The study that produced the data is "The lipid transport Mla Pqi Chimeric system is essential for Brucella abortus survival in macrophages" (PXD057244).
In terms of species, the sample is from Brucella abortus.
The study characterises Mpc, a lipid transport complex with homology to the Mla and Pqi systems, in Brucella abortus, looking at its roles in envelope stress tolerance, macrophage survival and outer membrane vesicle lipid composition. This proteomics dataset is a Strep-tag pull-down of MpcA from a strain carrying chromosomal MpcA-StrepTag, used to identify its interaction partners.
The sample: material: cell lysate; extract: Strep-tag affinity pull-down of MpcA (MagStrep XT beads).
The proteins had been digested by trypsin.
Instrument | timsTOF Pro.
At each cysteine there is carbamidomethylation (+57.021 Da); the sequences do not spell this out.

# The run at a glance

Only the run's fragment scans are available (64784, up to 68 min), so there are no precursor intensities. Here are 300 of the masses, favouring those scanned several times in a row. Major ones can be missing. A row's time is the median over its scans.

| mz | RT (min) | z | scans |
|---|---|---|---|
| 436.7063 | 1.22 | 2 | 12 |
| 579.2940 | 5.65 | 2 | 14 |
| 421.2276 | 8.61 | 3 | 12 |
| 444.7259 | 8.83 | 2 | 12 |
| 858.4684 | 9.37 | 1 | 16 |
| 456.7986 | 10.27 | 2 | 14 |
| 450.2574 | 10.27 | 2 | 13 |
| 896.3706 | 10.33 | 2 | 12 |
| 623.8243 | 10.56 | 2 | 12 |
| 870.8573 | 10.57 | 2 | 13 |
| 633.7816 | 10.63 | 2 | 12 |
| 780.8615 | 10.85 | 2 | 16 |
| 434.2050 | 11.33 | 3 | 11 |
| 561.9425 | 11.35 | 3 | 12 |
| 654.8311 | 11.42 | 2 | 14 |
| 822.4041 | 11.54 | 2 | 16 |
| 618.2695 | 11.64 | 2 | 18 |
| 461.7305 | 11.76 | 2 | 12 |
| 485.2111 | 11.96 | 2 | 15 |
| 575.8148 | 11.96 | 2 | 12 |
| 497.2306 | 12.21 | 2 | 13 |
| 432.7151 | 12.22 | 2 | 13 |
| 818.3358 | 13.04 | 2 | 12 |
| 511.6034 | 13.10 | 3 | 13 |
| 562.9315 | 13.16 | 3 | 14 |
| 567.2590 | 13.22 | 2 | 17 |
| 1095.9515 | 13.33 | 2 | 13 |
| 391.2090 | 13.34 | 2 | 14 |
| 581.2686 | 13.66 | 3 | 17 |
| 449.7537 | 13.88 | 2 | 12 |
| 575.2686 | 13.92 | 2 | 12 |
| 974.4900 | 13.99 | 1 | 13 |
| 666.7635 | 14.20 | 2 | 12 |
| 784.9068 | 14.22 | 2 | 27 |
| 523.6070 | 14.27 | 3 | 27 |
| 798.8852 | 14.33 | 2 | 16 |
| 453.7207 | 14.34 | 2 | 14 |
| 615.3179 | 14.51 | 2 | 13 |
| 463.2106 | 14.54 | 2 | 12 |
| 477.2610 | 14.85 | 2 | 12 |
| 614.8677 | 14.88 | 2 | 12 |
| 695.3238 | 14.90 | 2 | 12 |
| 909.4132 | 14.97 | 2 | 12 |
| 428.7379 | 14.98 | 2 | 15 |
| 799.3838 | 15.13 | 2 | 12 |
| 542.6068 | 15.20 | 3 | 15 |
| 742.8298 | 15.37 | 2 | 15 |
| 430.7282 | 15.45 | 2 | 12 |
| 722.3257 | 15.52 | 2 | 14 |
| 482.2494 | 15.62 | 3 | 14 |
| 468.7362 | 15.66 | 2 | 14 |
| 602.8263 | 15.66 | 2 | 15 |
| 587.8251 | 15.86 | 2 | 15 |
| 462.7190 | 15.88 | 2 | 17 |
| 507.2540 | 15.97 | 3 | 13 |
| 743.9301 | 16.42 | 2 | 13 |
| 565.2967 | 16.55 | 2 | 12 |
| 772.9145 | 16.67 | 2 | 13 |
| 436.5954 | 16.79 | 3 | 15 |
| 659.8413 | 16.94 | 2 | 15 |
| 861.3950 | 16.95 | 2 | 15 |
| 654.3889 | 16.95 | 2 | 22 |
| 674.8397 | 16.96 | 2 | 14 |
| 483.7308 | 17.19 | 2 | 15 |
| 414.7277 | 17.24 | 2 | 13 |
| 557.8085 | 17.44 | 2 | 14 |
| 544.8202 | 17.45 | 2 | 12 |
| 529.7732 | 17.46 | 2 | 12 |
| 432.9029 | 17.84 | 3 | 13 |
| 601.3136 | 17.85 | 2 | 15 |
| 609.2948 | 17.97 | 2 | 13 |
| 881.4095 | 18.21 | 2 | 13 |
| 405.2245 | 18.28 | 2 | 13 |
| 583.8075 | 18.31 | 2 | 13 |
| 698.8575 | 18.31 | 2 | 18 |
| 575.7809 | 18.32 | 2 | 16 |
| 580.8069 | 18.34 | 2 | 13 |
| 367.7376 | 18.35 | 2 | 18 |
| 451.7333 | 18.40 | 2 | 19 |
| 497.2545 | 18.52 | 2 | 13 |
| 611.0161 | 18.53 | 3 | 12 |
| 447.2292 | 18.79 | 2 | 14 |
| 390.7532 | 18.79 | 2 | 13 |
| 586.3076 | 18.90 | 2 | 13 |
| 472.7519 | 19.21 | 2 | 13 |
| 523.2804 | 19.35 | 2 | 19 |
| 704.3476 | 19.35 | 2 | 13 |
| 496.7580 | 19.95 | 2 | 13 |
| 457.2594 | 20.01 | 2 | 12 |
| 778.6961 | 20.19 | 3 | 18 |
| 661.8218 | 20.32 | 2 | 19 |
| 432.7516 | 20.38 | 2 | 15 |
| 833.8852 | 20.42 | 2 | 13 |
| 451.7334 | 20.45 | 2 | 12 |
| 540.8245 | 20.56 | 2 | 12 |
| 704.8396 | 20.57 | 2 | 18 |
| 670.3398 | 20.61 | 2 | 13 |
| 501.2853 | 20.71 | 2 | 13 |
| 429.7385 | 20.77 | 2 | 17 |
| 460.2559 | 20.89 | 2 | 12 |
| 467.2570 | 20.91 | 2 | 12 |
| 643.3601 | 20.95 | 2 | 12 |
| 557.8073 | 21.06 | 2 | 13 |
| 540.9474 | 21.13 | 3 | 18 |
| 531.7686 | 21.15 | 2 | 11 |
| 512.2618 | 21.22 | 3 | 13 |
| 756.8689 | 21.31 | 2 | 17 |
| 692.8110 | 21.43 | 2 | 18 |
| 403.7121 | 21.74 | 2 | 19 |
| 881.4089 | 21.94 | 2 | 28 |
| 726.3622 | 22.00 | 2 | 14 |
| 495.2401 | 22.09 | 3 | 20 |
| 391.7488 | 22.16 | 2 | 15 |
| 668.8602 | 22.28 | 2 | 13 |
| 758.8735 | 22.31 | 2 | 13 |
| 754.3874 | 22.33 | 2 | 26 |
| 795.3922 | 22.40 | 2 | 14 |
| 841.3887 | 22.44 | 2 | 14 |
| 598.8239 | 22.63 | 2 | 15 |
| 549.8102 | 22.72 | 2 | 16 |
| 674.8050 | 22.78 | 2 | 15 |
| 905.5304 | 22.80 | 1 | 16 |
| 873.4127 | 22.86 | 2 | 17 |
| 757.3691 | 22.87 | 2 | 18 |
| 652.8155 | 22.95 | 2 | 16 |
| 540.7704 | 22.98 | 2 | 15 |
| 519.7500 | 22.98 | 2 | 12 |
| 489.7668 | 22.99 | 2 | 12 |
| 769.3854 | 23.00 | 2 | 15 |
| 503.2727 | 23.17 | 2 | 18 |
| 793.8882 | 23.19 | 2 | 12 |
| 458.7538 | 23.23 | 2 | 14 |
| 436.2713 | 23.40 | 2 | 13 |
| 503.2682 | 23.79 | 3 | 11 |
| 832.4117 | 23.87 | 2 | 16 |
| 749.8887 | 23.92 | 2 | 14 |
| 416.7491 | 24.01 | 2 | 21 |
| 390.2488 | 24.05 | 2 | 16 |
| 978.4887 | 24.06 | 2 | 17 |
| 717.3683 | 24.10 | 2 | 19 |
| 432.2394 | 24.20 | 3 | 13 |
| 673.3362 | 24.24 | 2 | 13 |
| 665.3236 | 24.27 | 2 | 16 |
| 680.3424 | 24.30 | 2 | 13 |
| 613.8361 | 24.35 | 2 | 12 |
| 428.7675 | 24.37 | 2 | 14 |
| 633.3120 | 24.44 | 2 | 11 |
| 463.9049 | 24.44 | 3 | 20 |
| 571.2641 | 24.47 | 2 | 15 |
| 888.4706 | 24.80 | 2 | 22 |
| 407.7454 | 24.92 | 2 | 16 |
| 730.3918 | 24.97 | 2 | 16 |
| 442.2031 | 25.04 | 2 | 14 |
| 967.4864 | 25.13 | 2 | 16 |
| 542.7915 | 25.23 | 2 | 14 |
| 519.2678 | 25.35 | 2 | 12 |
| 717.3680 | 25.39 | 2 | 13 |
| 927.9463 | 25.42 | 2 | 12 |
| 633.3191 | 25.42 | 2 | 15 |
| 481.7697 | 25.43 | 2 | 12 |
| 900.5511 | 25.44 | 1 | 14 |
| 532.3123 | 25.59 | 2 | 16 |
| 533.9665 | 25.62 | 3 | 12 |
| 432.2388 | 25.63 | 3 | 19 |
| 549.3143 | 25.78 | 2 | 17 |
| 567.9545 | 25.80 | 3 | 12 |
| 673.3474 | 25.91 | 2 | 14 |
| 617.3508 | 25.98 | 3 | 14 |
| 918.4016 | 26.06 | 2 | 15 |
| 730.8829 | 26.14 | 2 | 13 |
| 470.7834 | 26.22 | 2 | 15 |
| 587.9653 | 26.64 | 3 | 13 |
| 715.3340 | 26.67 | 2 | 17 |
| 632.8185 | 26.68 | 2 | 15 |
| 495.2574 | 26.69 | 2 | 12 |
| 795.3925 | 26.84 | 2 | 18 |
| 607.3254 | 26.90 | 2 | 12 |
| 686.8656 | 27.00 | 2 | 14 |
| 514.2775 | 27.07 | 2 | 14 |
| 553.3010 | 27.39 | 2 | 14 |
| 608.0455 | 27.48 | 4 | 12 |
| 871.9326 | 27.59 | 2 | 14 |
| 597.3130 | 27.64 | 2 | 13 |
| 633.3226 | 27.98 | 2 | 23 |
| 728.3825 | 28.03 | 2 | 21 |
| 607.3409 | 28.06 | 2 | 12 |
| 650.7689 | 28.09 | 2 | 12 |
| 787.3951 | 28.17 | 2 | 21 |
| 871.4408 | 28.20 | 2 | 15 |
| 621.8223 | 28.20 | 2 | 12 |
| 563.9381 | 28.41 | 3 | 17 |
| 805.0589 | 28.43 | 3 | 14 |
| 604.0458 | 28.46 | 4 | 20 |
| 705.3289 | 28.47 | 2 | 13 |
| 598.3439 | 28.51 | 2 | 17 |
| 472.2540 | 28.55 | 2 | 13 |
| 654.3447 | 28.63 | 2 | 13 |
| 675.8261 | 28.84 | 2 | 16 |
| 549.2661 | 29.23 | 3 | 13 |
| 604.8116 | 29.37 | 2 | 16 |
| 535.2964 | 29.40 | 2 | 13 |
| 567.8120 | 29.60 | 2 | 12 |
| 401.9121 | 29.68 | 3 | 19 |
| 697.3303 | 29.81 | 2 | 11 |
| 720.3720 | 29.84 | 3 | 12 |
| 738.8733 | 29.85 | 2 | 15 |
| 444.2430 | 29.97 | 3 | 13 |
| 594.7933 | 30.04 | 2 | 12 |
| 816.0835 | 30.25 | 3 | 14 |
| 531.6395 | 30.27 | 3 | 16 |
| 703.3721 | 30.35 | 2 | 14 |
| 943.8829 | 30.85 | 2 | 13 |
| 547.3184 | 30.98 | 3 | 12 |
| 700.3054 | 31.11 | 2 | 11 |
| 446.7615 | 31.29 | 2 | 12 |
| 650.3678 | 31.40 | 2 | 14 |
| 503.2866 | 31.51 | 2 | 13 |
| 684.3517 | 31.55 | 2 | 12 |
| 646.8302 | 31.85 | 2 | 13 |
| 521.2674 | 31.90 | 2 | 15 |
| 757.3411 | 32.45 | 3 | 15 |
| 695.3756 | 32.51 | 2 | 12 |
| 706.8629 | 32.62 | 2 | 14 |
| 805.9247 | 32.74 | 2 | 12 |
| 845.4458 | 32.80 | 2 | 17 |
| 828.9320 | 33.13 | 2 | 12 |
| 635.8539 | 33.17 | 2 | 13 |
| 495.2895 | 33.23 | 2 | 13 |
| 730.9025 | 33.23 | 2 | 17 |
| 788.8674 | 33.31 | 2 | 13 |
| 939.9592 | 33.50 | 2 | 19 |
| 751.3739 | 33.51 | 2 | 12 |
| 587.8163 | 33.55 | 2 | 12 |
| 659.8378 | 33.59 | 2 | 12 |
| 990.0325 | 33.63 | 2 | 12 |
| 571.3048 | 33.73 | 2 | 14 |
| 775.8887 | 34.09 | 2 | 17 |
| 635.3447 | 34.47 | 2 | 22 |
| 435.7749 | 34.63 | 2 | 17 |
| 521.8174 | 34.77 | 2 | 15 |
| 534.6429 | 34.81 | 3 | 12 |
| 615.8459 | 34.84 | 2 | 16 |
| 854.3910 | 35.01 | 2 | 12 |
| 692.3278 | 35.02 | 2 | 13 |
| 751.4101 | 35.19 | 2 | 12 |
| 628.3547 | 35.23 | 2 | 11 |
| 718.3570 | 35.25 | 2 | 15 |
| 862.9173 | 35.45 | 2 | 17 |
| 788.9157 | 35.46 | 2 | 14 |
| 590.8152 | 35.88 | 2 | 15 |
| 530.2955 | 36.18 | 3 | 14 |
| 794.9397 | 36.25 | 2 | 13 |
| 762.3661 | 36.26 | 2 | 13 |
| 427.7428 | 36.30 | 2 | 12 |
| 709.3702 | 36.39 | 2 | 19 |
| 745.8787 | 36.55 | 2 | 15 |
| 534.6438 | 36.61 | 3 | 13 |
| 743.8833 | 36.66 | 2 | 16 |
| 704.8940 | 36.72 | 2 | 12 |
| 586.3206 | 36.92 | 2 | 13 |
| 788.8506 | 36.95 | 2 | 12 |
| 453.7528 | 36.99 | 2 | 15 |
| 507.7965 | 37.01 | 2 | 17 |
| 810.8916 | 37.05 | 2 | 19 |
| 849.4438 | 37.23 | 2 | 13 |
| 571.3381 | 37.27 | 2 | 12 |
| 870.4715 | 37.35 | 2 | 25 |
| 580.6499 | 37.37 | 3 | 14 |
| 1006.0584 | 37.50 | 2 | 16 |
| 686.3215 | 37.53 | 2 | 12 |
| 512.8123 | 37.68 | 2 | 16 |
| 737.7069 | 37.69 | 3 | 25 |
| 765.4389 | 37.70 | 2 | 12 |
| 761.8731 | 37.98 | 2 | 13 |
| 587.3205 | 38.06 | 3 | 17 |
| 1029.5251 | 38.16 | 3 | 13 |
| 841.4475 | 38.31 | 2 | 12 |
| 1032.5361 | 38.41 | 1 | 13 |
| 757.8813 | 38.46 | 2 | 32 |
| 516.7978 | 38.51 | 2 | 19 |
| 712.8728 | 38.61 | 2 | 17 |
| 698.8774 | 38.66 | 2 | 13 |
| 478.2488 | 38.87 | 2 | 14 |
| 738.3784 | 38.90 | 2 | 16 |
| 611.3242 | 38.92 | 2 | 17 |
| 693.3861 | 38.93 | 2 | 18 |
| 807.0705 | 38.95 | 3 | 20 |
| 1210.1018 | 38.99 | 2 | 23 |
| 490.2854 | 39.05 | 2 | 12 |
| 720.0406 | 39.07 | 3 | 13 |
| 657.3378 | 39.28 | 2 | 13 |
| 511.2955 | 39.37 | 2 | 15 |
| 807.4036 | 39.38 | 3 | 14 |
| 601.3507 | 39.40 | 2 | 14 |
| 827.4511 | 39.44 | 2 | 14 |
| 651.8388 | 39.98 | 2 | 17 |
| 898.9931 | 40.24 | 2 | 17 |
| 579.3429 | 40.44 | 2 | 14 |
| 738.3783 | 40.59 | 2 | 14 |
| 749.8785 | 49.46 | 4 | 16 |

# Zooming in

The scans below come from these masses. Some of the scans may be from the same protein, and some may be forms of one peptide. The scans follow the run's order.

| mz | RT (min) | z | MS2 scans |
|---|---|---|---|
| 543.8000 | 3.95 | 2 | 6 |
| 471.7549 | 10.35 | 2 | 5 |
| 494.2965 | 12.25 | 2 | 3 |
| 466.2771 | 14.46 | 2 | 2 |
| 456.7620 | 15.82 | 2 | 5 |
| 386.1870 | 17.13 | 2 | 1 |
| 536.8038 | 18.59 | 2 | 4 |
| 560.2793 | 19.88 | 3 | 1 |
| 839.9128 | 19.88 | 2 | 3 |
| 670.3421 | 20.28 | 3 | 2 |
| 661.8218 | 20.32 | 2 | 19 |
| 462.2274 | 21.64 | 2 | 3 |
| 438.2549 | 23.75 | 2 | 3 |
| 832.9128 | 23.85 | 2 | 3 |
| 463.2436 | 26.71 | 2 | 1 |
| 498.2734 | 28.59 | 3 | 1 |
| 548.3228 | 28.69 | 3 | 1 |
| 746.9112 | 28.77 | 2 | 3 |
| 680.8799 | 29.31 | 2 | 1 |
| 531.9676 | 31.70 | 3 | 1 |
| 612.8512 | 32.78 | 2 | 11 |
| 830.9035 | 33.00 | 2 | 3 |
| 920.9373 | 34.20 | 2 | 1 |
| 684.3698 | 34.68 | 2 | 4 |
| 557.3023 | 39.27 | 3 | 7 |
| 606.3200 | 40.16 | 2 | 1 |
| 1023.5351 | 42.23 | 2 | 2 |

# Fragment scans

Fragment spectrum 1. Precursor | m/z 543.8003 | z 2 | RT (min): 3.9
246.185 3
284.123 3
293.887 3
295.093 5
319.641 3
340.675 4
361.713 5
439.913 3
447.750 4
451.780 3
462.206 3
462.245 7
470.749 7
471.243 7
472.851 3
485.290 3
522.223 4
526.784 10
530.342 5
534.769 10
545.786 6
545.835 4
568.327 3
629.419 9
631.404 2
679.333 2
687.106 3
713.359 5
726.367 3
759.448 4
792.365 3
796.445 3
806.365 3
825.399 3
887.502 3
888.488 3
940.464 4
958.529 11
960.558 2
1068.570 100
Ion assignments:
246.185	y2 +VK
530.342	y4 +RQ
629.419	y5 +V
887.502	y7 +EE
958.529	y8 +A
713.359	b6
470.749	b8(2+) +QV
462.245	b8-NH3(2+)
Candidates, best first:
#1 QAEEVRQVK [near certain]
Protein: Inosine-5'-monophosphate dehydrogenase (guaB, Q577G1)

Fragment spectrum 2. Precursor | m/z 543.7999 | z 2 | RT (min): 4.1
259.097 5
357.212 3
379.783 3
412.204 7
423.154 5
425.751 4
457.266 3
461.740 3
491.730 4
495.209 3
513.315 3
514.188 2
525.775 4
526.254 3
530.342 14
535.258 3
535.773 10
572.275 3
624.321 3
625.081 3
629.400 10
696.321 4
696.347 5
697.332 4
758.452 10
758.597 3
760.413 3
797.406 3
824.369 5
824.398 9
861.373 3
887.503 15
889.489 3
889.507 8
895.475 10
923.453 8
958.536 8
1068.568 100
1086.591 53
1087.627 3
Same precursor as scan 1 and at about the same time. Recurring here: scan 1's y4, y7 and y8.
Ion assignments:
530.342	y4
629.400	y5 +V
758.452	y6 +E
887.503	y7 +E
958.536	y8 +A
357.212	y3-NH3
513.315	y4-NH3
696.321	b6-NH3
824.398	b7-NH3
412.204	b7-H2O(2+)
923.453	b8-NH3
461.740	b8-H2O(2+)
1086.591	precursor
Candidates, best first:
#1 QAEEVRQVK [near certain]
Protein: Inosine-5'-monophosphate dehydrogenase (guaB, Q577G1)

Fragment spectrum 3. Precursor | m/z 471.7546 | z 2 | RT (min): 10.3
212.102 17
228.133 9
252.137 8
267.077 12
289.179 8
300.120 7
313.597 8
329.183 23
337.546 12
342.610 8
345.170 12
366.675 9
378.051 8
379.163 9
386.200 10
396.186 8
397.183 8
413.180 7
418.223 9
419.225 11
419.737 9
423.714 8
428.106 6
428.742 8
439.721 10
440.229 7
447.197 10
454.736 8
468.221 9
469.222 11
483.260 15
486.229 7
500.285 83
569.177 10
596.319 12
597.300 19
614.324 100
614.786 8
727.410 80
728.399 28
Ion assignments:
500.285	y5
614.324	y6 +N
727.410	y7 +L
329.183	b3 +SQL
386.200	y4-NH3
483.260	y5-NH3
597.300	y6-NH3
212.102	int NP
228.133	int LN
397.183	int NPNA
Candidates, best first:
#1 SQLNPNAAK [very likely]
Protein: Inosine-5'-monophosphate dehydrogenase (guaB, Q577G1)

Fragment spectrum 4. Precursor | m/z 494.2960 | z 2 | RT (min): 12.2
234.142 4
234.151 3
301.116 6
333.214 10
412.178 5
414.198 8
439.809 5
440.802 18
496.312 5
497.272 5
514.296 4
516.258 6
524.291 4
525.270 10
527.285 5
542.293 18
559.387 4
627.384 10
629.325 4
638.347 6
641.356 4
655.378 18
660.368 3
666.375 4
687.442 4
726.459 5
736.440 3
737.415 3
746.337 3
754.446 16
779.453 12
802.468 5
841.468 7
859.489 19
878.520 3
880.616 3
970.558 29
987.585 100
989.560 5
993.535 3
Ion assignments:
234.142	y2 +SK
333.214	y3 +V
559.387	y5 +II
687.442	y6 +Q
802.468	y7 +D
859.489	y8 +G
542.293	b5
655.378	b6 +I
754.446	b7 +V
525.270	b5-NH3
638.347	b6-NH3
736.440	b7-H2O
737.415	b7-NH3
514.296	a5
627.384	a6
987.585	precursor
301.116	int GDQ
414.198	int GDQI
Candidates, best first:
#1 KGDQIIVSK [near certain]
Protein: ferredoxin--NADP(+) reductase (fpr, Q57F28)

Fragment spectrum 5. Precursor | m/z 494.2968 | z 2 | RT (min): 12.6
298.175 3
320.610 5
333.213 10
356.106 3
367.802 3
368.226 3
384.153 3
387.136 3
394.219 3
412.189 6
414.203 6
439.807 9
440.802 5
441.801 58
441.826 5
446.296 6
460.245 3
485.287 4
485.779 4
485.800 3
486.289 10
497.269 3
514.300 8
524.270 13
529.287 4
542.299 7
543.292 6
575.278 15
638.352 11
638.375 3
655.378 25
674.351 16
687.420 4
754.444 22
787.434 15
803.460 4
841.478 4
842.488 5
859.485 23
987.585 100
Same precursor as scan 4 and at about the same time. The peaks in common include that scan's b5, b6, b7, y3 and y8.
Ion assignments:
333.213	y3 +VSK
446.296	y4 +I
859.485	y8
542.299	b5
655.378	b6 +I
754.444	b7 +V
841.478	b8 +S
638.352	b6-NH3
514.300	a5
485.287	precursor-H2O(2+)
485.779	precursor-NH3(2+)
987.585	precursor
Candidates, best first:
#1 KGDQIIVSK [near certain]
Protein: ferredoxin--NADP(+) reductase (fpr, Q57F28)

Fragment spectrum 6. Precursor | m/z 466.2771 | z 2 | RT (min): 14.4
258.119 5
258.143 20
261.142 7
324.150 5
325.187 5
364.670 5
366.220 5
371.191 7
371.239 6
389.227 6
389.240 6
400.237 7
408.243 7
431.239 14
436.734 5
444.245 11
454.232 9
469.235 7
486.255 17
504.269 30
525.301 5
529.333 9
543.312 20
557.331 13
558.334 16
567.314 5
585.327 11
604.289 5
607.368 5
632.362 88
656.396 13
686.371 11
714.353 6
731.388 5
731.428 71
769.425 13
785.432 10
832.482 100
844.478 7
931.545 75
Ion assignments:
389.240	y3 +IEK
504.269	y4 +D
632.362	y5 +K
731.428	y6 +V
366.220	y6(2+)
832.482	y7 +T
543.312	b5
656.396	b6 +I
785.432	b7 +E
258.143	y2-H2O
486.255	y4-H2O
525.301	b5-H2O
931.545	precursor
444.245	int TVKD
Candidates, best first:
#1 VTVKDIEK [near certain]
Protein: Inosine-5'-monophosphate dehydrogenase (guaB, Q577G1)

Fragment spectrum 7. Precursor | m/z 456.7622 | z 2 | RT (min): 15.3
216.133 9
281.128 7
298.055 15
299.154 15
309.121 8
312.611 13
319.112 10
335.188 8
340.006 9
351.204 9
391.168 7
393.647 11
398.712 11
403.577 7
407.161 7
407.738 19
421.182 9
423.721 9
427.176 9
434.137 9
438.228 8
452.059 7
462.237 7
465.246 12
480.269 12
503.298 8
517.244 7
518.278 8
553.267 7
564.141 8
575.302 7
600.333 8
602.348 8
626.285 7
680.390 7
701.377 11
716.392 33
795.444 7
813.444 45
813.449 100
Ion assignments:
335.188	y3 +TSK
602.348	y6 +GPL
716.392	y7 +N
813.449	y8 +P
465.246	b5
216.133	y2-H2O
795.444	y8-H2O
398.712	y8-NH3(2+)
Candidates, best first:
#1 VPNGPLTSK [near certain]
Protein: ferredoxin--NADP(+) reductase (fpr, Q57F28)

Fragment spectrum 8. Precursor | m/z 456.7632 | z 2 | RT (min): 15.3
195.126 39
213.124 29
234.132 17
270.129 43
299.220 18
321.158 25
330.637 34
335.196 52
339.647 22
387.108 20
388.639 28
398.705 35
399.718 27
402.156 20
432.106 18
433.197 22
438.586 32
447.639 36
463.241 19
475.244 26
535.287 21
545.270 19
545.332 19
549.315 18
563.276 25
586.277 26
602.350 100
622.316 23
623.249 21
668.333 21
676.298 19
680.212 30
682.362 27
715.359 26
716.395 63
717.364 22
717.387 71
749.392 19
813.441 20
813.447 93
The same precursor as scan 7 and at about the same time. The peaks in common include that scan's y3, y6, y7 and y8.
Ion assignments:
335.196	y3 +TSK
545.332	y5 +PL
602.350	y6 +G
716.395	y7 +N
813.447	y8 +P
749.392	b8-NH3
Candidates, best first:
#1 VPNGPLTSK [near certain]
Protein: ferredoxin--NADP(+) reductase (fpr, Q57F28)

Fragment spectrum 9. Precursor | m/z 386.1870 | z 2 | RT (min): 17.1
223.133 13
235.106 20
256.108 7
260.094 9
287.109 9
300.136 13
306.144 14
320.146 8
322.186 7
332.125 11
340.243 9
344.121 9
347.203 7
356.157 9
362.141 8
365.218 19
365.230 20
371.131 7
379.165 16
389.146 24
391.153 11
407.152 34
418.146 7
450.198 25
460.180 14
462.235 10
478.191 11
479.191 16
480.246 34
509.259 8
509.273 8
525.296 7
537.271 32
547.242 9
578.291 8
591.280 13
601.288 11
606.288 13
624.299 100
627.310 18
Ion assignments:
365.218	y3 +FAK
480.246	y4 +D
537.271	y5 +G
624.299	y6 +S
235.106	b2 +FS
407.152	b4 +GD
462.235	y4-H2O
606.288	y6-H2O
389.146	b4-H2O
Candidates, best first:
#1 FSGDFAK [near certain]
Protein: Inosine-5'-monophosphate dehydrogenase (guaB, Q577G1)

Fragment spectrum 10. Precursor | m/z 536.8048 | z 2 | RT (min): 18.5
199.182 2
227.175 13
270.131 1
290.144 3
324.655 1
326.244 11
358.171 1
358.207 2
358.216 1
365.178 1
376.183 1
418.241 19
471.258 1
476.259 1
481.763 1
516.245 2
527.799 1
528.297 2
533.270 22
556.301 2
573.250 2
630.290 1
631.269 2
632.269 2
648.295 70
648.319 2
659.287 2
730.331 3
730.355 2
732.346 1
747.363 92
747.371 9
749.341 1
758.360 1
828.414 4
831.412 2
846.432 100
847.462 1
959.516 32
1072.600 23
Ion assignments:
290.144	y2 +DR
418.241	y3 +K
533.270	y4 +D
648.295	y5 +D
324.655	y5(2+)
747.363	y6 +V
846.432	y7 +V
959.516	y8 +L
227.175	b2 +LL
326.244	b3 +V
516.245	y4-NH3
630.290	y5-H2O
631.269	y5-NH3
730.331	y6-NH3
365.178	y6-H2O(2+)
828.414	y7-H2O
471.258	y8-H2O(2+)
199.182	a2
527.799	precursor-H2O(2+)
1072.600	precursor
Candidates, best first:
#1 LLVVDDKDR [near certain]
Protein: Inosine-5'-monophosphate dehydrogenase (guaB, Q577G1)

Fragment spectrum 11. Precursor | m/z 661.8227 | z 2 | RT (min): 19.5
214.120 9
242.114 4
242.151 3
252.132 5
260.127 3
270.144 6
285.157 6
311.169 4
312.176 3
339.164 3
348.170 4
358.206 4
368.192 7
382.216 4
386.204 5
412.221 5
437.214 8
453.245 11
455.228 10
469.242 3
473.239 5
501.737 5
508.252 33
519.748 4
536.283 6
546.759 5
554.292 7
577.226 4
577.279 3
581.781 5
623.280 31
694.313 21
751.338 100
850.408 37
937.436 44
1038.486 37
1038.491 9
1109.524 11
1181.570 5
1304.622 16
Ion assignments:
508.252	y4
623.280	y5 +D
694.313	y6 +A
751.338	y7 +G
850.408	y8 +V
937.436	y9 +S
1038.486	y10 +T
519.748	y10(2+)
1109.524	y11 +A
214.120	b3 +AAA
285.157	b4 +A
386.204	b5 +T
473.239	b6 +S
581.781	y12-H2O(2+)
368.192	b5-H2O
455.228	b6-H2O
554.292	b7-H2O
Candidates, best first:
#1 AAAATSVGADGFER [near certain]
Protein: Inosine-5'-monophosphate dehydrogenase (guaB, Q577G1)

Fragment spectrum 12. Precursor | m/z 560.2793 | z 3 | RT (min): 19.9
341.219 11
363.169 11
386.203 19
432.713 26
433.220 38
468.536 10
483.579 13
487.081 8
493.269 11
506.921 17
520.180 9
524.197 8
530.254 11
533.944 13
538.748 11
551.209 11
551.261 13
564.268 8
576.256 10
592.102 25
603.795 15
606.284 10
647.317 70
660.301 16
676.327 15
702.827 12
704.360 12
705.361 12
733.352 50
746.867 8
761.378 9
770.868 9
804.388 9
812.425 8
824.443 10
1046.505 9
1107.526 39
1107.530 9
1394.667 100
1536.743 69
Against scan 11, this peptide measures about 356.19 Da heavier. Shared peaks include scan 11's b5. Moved by the same mass: that scan's y7 to 1107.526 (y10 here), y10 to 1394.667 (y13 here).
Ion assignments:
432.713	y7(2+)
1107.526	y10 +GAD
603.795	y11(2+) +V
647.317	y12(2+) +S
1394.667	y13 +T
733.352	y14(2+) +A
1536.743	y15 +A
804.388	y16(2+) +A
386.203	b5
433.220	int FER
Candidates, best first:
#1 AAAATSVGADGFERAER [near certain]
Protein: Inosine-5'-monophosphate dehydrogenase (guaB, Q577G1)

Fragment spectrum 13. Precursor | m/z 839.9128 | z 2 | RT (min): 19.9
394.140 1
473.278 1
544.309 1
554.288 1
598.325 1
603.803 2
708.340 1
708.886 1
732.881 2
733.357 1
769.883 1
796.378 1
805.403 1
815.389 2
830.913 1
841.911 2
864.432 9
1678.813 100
Ion assignments:
864.432	y7
603.803	y11(2+)
733.357	y14(2+) +ATS
815.389	b10
554.288	b7-H2O
830.913	precursor-H2O(2+)
1678.813	precursor
Candidates, best first:
#1 AAAATSVGADGFERAER [toss-up]
Protein: Inosine-5'-monophosphate dehydrogenase (guaB, Q577G1), if the peptide is right

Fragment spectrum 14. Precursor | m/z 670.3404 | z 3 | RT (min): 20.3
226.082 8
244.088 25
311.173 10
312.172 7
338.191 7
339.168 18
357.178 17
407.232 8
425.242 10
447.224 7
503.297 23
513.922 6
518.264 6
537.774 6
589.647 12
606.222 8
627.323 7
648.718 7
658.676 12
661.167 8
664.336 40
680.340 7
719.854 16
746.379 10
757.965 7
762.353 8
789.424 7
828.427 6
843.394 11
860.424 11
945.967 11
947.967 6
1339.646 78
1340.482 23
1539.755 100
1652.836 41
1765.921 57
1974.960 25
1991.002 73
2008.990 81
Ion assignments:
503.297	y4
746.379	y6 +QD
860.424	y7 +N
1339.646	y11
719.854	y12(2+) +V
1539.755	y13 +T
1652.836	y14 +I
1765.921	y15 +L
627.323	y16(3+) +N
357.178	b3 +ENL
843.394	y7-NH3
226.082	b2-H2O
339.168	b3-H2O
789.424	b7-H2O
664.336	precursor-H2O(3+)
Candidates, best first:
#1 ENLITVHENVNQDEAKR [near certain]
Protein: Inosine-5'-monophosphate dehydrogenase (guaB, Q577G1)

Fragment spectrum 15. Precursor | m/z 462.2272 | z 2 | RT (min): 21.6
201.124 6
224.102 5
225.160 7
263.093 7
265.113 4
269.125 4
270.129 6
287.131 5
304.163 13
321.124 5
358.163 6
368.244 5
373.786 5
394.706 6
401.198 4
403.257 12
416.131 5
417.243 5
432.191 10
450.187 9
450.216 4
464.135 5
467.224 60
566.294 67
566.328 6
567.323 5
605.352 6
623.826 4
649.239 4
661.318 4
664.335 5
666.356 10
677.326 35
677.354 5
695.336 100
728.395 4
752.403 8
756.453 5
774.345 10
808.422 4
Ion assignments:
304.163	y2 +ER
467.224	y3 +Y
566.294	y4 +V
695.336	y5 +E
808.422	y6 +L
358.163	b3 +DLE
287.131	y2-NH3
677.326	y5-H2O
201.124	a2
Candidates, best first:
#1 DLEVYER [near certain]
Protein: ferredoxin--NADP(+) reductase (fpr, Q57F28)

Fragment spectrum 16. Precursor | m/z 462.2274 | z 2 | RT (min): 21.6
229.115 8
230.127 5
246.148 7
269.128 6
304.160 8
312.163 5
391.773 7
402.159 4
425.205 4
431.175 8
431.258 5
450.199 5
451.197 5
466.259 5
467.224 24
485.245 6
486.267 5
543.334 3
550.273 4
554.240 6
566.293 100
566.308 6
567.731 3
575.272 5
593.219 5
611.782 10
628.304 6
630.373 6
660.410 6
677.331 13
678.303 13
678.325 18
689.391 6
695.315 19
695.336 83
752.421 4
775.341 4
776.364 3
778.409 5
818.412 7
Same precursor as scan 15 and at about the same time. Shared peaks include that scan's y2, y3, y4 and y5.
Ion assignments:
304.160	y2 +ER
467.224	y3 +Y
566.293	y4 +V
695.336	y5 +E
229.115	b2 +DL
450.199	y3-NH3
677.331	y5-H2O
678.303	y5-NH3
Candidates, best first:
#1 DLEVYER [near certain]
Protein: ferredoxin--NADP(+) reductase (fpr, Q57F28)

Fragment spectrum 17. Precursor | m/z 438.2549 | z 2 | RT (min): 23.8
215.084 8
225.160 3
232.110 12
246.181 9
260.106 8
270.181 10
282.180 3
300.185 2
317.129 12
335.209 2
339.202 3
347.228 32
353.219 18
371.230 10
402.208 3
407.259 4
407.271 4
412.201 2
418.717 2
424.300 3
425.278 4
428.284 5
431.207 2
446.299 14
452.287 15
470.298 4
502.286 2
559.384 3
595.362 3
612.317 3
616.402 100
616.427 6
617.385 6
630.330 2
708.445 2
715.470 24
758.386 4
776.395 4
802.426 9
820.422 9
Ion assignments:
246.181	y2 +VK
347.228	y3 +T
446.299	y4 +V
559.384	y5 +L
616.402	y6 +G
715.470	y7 +V
260.106	b2 +CV
317.129	b3 +G
630.330	b6 +LVT
428.284	y4-H2O
412.201	b4-H2O
612.317	b6-H2O
232.110	a2
270.181	int VGL
371.230	int GLVT
Candidates, best first:
#1 CVGLVTVK [near certain]
Protein: Inosine-5'-monophosphate dehydrogenase (guaB, Q577G1)

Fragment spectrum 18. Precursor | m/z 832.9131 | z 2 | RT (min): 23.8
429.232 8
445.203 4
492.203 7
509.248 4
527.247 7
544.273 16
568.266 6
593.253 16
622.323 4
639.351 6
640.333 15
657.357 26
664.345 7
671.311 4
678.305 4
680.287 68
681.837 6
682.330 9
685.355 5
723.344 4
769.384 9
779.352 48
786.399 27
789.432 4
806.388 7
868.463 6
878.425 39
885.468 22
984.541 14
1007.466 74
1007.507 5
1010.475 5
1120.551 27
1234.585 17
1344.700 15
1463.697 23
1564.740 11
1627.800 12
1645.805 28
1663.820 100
Ion assignments: none made
Candidates, best first: unassigned
A peptide near this m/z would explain some peaks: VTTQNIEVVSTDSDR (2+), giving y4 492.203, b5 544.273, y5 593.253, b6 657.357, y6 680.287, y7 779.352, b7 786.399, y8 878.425, b8 885.468, b9 984.541, y9 1007.466, y10 1120.551, y11 1234.585, y13 1463.697, y14 1564.740

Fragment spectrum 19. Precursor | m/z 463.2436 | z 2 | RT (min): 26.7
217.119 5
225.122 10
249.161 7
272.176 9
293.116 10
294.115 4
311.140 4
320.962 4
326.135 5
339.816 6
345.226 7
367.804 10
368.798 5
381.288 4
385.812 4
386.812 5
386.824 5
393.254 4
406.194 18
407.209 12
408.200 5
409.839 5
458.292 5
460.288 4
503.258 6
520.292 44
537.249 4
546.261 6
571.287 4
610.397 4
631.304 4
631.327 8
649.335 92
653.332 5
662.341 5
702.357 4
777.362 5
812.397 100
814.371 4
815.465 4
Ion assignments:
407.209	y3 +MTR
520.292	y4 +L
649.335	y5 +E
812.397	y6 +Y
406.194	b3 +IYE
631.327	y5-H2O
249.161	a2
293.116	int YE
Candidates, best first:
#1 IYELMTR [near certain]
Protein: Inosine-5'-monophosphate dehydrogenase (guaB, Q577G1)

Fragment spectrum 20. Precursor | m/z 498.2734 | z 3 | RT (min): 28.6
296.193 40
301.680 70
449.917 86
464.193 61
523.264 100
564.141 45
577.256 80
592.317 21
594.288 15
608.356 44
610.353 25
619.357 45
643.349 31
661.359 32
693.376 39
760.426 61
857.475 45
Ion assignments:
661.359	y6
760.426	y7 +V
857.475	y8 +P
523.264	b6
643.349	y6-H2O
Candidates, best first:
#1 AHGISGIPVVENATK [very likely]
Protein: Inosine-5'-monophosphate dehydrogenase (guaB, Q577G1)

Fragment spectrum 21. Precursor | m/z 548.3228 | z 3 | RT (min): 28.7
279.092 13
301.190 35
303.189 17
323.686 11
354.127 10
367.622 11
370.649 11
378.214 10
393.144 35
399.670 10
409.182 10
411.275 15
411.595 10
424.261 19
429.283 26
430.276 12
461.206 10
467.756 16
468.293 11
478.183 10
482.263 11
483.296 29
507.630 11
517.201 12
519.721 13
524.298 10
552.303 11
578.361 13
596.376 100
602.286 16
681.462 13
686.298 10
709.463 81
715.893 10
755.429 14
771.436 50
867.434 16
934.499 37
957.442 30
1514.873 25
Ion assignments:
301.190	y3 +PGK
429.283	y4 +K
771.436	y7 +DNL
934.499	y8 +Y
467.756	y8(2+)
524.298	y9(2+) +L
1514.873	y14
483.296	b5
596.376	b6 +L
709.463	b7 +L
411.275	y4-H2O
578.361	b6-H2O
393.144	int YDN
Candidates, best first:
#1 KPVGTLLYDNLKPGK [near certain]
Protein: ferredoxin--NADP(+) reductase (fpr, Q57F28)

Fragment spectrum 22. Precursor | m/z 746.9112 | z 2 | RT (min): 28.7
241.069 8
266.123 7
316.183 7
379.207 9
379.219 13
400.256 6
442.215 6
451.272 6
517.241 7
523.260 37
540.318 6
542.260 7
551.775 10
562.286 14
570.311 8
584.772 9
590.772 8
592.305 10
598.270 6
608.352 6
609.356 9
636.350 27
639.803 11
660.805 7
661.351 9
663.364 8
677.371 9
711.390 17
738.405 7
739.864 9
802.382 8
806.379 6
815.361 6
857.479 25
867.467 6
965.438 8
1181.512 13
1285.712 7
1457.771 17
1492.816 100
Same neutral mass as scan 20, at another charge and at about the same time. The peaks in common include scan 20's b6, y6 and y8.
Ion assignments:
562.286	y5
661.351	y6 +V
857.479	y8 +PV
711.390	y14(2+)
266.123	b3 +AHG
379.207	b4 +I
523.260	b6 +SG
636.350	b7 +I
608.352	a7
738.405	precursor-NH3(2+)
1492.816	precursor
Candidates, best first:
#1 AHGISGIPVVENATK [near certain]
Protein: Inosine-5'-monophosphate dehydrogenase (guaB, Q577G1)

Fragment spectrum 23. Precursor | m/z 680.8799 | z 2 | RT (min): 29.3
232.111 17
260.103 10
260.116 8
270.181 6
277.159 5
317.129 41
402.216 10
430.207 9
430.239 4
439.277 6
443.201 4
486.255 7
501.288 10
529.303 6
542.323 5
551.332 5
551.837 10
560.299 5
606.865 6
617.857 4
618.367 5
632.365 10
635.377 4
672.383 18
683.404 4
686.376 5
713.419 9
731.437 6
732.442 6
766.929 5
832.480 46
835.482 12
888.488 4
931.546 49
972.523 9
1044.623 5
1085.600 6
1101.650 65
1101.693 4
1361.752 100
Relative to scan 6, the neutral mass is about 429.21 Da heavier. Shared peaks include scan 6's y5, y6 and y7. Moved by the same mass: scan 6's b5 to 972.523 (b9 here), b6 to 1085.600 (b10 here).
Ion assignments:
632.365	y5
731.437	y6 +V
832.480	y7 +T
931.546	y8 +V
1044.623	y9 +L
1101.650	y10 +G
551.332	y10(2+)
260.103	b2 +CV
317.129	b3 +G
430.207	b4 +L
972.523	b9
1085.600	b10 +I
486.255	y4-H2O
713.419	y6-H2O
542.323	y10-H2O(2+)
232.111	a2
402.216	a4
270.181	int VGL
Candidates, best first:
#1 CVGLVTVKDIEK [near certain]
Protein: Inosine-5'-monophosphate dehydrogenase (guaB, Q577G1)

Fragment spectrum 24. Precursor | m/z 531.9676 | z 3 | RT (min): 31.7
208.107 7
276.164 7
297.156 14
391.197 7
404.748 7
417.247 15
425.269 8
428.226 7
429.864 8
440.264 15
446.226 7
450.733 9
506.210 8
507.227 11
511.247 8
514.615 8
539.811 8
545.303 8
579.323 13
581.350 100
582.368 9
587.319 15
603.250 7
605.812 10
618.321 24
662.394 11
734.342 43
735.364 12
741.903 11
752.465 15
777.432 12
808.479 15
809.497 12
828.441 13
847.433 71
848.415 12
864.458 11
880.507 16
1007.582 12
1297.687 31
Ion assignments:
425.269	y3 +IHR
581.350	y5 +GV
808.479	y8 +GGI
404.748	y8(2+)
440.264	y9(2+) +A
1007.582	y10 +Q
539.811	y11(2+) +A
587.319	b6
Candidates, best first:
#1 LAIAM(ox)AQAGGIGVIHR [very likely]
Protein: Inosine-5'-monophosphate dehydrogenase (guaB, Q577G1)

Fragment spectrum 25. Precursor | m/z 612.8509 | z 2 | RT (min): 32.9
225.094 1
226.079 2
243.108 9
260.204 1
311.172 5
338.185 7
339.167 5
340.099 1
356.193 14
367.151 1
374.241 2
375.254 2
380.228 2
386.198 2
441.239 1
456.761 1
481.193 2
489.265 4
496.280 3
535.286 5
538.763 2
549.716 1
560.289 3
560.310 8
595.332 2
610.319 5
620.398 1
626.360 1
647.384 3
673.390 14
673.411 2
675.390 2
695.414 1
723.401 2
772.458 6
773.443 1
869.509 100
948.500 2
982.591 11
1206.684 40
Ion assignments:
374.241	y4
489.265	y5 +D
560.310	y6 +A
673.390	y7 +I
772.458	y8 +V
869.509	y9 +P
982.591	y10 +I
243.108	b2 +QN
356.193	b3 +I
226.079	b2-NH3
338.185	b3-H2O
339.167	b3-NH3
535.286	b5-NH3
647.384	b6-H2O
496.280	int PVIAD
Candidates, best first:
#1 QNIPVIADGGIK [near certain]
Protein: Inosine-5'-monophosphate dehydrogenase (guaB, Q577G1)

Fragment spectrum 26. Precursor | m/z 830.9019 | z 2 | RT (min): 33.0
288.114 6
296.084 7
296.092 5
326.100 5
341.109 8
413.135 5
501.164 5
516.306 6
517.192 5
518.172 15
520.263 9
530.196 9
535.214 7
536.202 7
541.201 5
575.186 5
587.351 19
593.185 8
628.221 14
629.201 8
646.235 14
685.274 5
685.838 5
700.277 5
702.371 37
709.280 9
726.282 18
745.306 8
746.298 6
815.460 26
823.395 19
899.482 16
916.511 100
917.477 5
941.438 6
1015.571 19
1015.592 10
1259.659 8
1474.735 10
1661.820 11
Ion assignments: none made
Candidates, best first: none found

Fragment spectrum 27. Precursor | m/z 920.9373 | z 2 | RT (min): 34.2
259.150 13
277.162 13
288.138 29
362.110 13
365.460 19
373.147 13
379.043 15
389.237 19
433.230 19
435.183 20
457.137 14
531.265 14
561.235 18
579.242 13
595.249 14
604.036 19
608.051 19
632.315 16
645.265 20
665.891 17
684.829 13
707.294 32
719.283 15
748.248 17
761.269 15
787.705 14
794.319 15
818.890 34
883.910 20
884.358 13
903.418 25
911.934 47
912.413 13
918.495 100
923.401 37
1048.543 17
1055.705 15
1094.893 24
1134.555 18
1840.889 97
Ion assignments:
389.237	y3 +IEK
918.495	y8
1134.555	y10 +SE
818.890	y15(2+)
435.183	b4
579.242	b6 +GS
707.294	b7 +Q
794.319	b8 +S
883.910	y16-NH3(2+)
288.138	b3-H2O
561.235	b6-H2O
911.934	precursor-H2O(2+)
912.413	precursor-NH3(2+)
Candidates, best first:
#1 GFTEGSQSEPGEFVIEK [very likely]
Protein: ferredoxin--NADP(+) reductase (fpr, Q57F28)

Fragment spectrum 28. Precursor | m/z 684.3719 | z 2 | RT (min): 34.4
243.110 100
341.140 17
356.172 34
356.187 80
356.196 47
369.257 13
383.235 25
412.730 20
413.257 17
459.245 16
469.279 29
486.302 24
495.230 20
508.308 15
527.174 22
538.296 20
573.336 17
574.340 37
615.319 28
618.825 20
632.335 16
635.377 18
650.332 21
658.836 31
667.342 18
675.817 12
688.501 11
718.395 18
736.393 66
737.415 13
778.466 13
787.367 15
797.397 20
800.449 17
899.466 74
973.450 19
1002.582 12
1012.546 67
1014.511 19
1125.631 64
Ion assignments:
573.336	y5
736.393	y6 +Y
899.466	y7 +Y
1012.546	y8 +I
1125.631	y9 +L
243.110	b2 +NQ
356.196	b3 +L
469.279	b4 +I
632.335	b5 +Y
718.395	y6-H2O
618.825	y10-NH3(2+)
615.319	b5-NH3
Candidates, best first:
#1 NQLIYYPTVTR [near certain]
Protein: ferredoxin--NADP(+) reductase (fpr, Q57F28)

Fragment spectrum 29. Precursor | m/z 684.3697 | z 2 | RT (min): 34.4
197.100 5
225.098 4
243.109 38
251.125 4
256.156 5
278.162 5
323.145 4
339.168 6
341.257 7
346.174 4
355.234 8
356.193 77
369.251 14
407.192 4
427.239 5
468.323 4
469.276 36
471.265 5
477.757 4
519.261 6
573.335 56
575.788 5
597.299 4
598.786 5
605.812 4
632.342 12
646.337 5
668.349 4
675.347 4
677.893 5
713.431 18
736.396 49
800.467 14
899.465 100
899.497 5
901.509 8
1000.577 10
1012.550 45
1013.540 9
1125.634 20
The same precursor as scan 28 and at about the same time. Shared peaks include scan 28's b3, b4, b5, y5, y6, y7, y8 and y9.
Ion assignments:
573.335	y5
736.396	y6 +Y
899.465	y7 +Y
1012.550	y8 +I
1125.634	y9 +L
243.109	b2 +NQ
356.193	b3 +L
469.276	b4 +I
632.342	b5 +Y
278.162	y5-H2O(2+)
225.098	b2-H2O
339.168	b3-NH3
355.234	int QLI
Candidates, best first:
#1 NQLIYYPTVTR [near certain]
Protein: ferredoxin--NADP(+) reductase (fpr, Q57F28)

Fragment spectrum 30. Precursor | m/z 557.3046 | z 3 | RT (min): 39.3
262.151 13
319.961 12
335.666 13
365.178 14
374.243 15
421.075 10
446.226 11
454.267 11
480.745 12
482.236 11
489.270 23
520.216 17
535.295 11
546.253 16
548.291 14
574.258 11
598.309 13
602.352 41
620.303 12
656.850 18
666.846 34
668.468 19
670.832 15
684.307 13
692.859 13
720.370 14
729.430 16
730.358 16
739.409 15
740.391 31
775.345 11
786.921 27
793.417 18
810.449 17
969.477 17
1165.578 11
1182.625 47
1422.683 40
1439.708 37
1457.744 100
Ion assignments: none made
Candidates, best first: unassigned

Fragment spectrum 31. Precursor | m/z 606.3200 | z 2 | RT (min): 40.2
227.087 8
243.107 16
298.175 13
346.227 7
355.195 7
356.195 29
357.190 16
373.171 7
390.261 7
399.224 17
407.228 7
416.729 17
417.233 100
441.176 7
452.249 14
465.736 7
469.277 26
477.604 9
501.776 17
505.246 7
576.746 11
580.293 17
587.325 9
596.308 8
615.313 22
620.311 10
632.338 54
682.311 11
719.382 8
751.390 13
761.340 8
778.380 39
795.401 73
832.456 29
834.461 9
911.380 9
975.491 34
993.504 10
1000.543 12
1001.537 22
Relative to scan 29, this peptide measures about 156.10 Da lighter. Recurring here: that scan's b2, b3, b4 and b5. Shifted by that mass: that scan's y5 to 417.233 (y4 here), y6 to 580.293 (y5 here).
Ion assignments:
417.233	y4
580.293	y5 +Y
243.107	b2 +NQ
356.195	b3 +L
469.277	b4 +I
632.338	b5 +Y
795.401	b6 +Y
993.504	b8 +PT
399.224	y4-H2O
452.249	b4-NH3
615.313	b5-NH3
778.380	b6-NH3
975.491	b8-H2O
298.175	int PTV
Candidates, best first:
#1 NQLIYYPTVT [near certain]
Protein: ferredoxin--NADP(+) reductase (fpr, Q57F28)

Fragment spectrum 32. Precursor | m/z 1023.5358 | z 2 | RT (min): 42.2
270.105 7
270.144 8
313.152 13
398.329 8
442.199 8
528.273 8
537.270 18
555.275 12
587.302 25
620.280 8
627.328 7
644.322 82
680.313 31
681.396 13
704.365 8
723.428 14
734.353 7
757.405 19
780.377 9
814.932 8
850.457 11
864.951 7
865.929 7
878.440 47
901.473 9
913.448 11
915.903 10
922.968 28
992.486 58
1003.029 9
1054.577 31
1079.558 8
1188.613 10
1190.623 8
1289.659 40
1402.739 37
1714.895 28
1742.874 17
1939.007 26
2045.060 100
Ion assignments:
587.302	y6
644.322	y7 +G
757.405	y8 +I
1054.577	y11 +PVT
680.313	b6
878.440	b8 +VV
992.486	b9 +N
1188.613	b11 +PV
1289.659	b12 +T
1402.739	b13 +I
1742.874	b17
913.448	b18-H2O(2+)
1939.007	b19-H2O
Candidates, best first:
#1 KFESGMVVNPVTIGPDATLA [very likely]
Protein: Inosine-5'-monophosphate dehydrogenase (guaB, Q577G1)

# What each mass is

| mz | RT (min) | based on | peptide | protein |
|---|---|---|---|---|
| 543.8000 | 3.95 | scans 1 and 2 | QAEEVRQVK | guaB |
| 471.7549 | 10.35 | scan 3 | SQLNPNAAK | guaB |
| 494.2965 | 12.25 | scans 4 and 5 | KGDQIIVSK | fpr |
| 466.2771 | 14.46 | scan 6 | VTVKDIEK | guaB |
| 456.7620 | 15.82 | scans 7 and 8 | VPNGPLTSK | fpr |
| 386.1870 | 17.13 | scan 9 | FSGDFAK | guaB |
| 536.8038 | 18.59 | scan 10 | LLVVDDKDR | guaB |
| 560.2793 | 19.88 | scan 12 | AAAATSVGADGFERAER | guaB |
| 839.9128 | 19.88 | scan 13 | AAAATSVGADGFERAER (uncertain) | guaB, if the peptide is right |
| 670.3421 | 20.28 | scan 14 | ENLITVHENVNQDEAKR | guaB |
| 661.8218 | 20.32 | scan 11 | AAAATSVGADGFER | guaB |
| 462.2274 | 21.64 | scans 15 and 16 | DLEVYER | fpr |
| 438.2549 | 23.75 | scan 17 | CVGLVTVK | guaB |
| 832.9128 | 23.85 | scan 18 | unassigned | - |
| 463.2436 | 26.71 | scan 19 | IYELMTR | guaB |
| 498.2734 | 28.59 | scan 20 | AHGISGIPVVENATK | guaB |
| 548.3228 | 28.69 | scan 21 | KPVGTLLYDNLKPGK | fpr |
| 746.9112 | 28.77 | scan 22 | AHGISGIPVVENATK | guaB |
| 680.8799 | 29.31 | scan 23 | CVGLVTVKDIEK | guaB |
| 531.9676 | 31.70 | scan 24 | LAIAM(ox)AQAGGIGVIHR | guaB |
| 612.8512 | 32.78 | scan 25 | QNIPVIADGGIK | guaB |
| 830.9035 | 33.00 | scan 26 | unassigned | - |
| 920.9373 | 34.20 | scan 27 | GFTEGSQSEPGEFVIEK | fpr |
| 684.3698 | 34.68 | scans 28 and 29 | NQLIYYPTVTR | fpr |
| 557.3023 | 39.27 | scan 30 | unassigned | - |
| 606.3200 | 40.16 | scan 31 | NQLIYYPTVT | fpr |
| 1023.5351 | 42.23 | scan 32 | KFESGMVVNPVTIGPDATLA | guaB |

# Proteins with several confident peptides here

- Scans 1, 2, 3, 6, 9, 10, 11, 12, 14, 17, 19, 20, 22, 23, 24, 25 and 32: 15 peptides of Inosine-5'-monophosphate dehydrogenase (guaB, Q577G1). These scans cover residues 62-77, 84-112, 120-134, 158-181, 191-220, 228-244 and 339-357 of its 497 residues. Scan 13 may belong here too.
- Scans 4, 5, 7, 8, 15, 16, 21, 27, 28, 29 and 31: 7 peptides of ferredoxin--NADP(+) reductase (fpr, Q57F28). These scans cover residues 72-80, 86-109, 129-135, 173-183 and 237-253 of its 258 residues.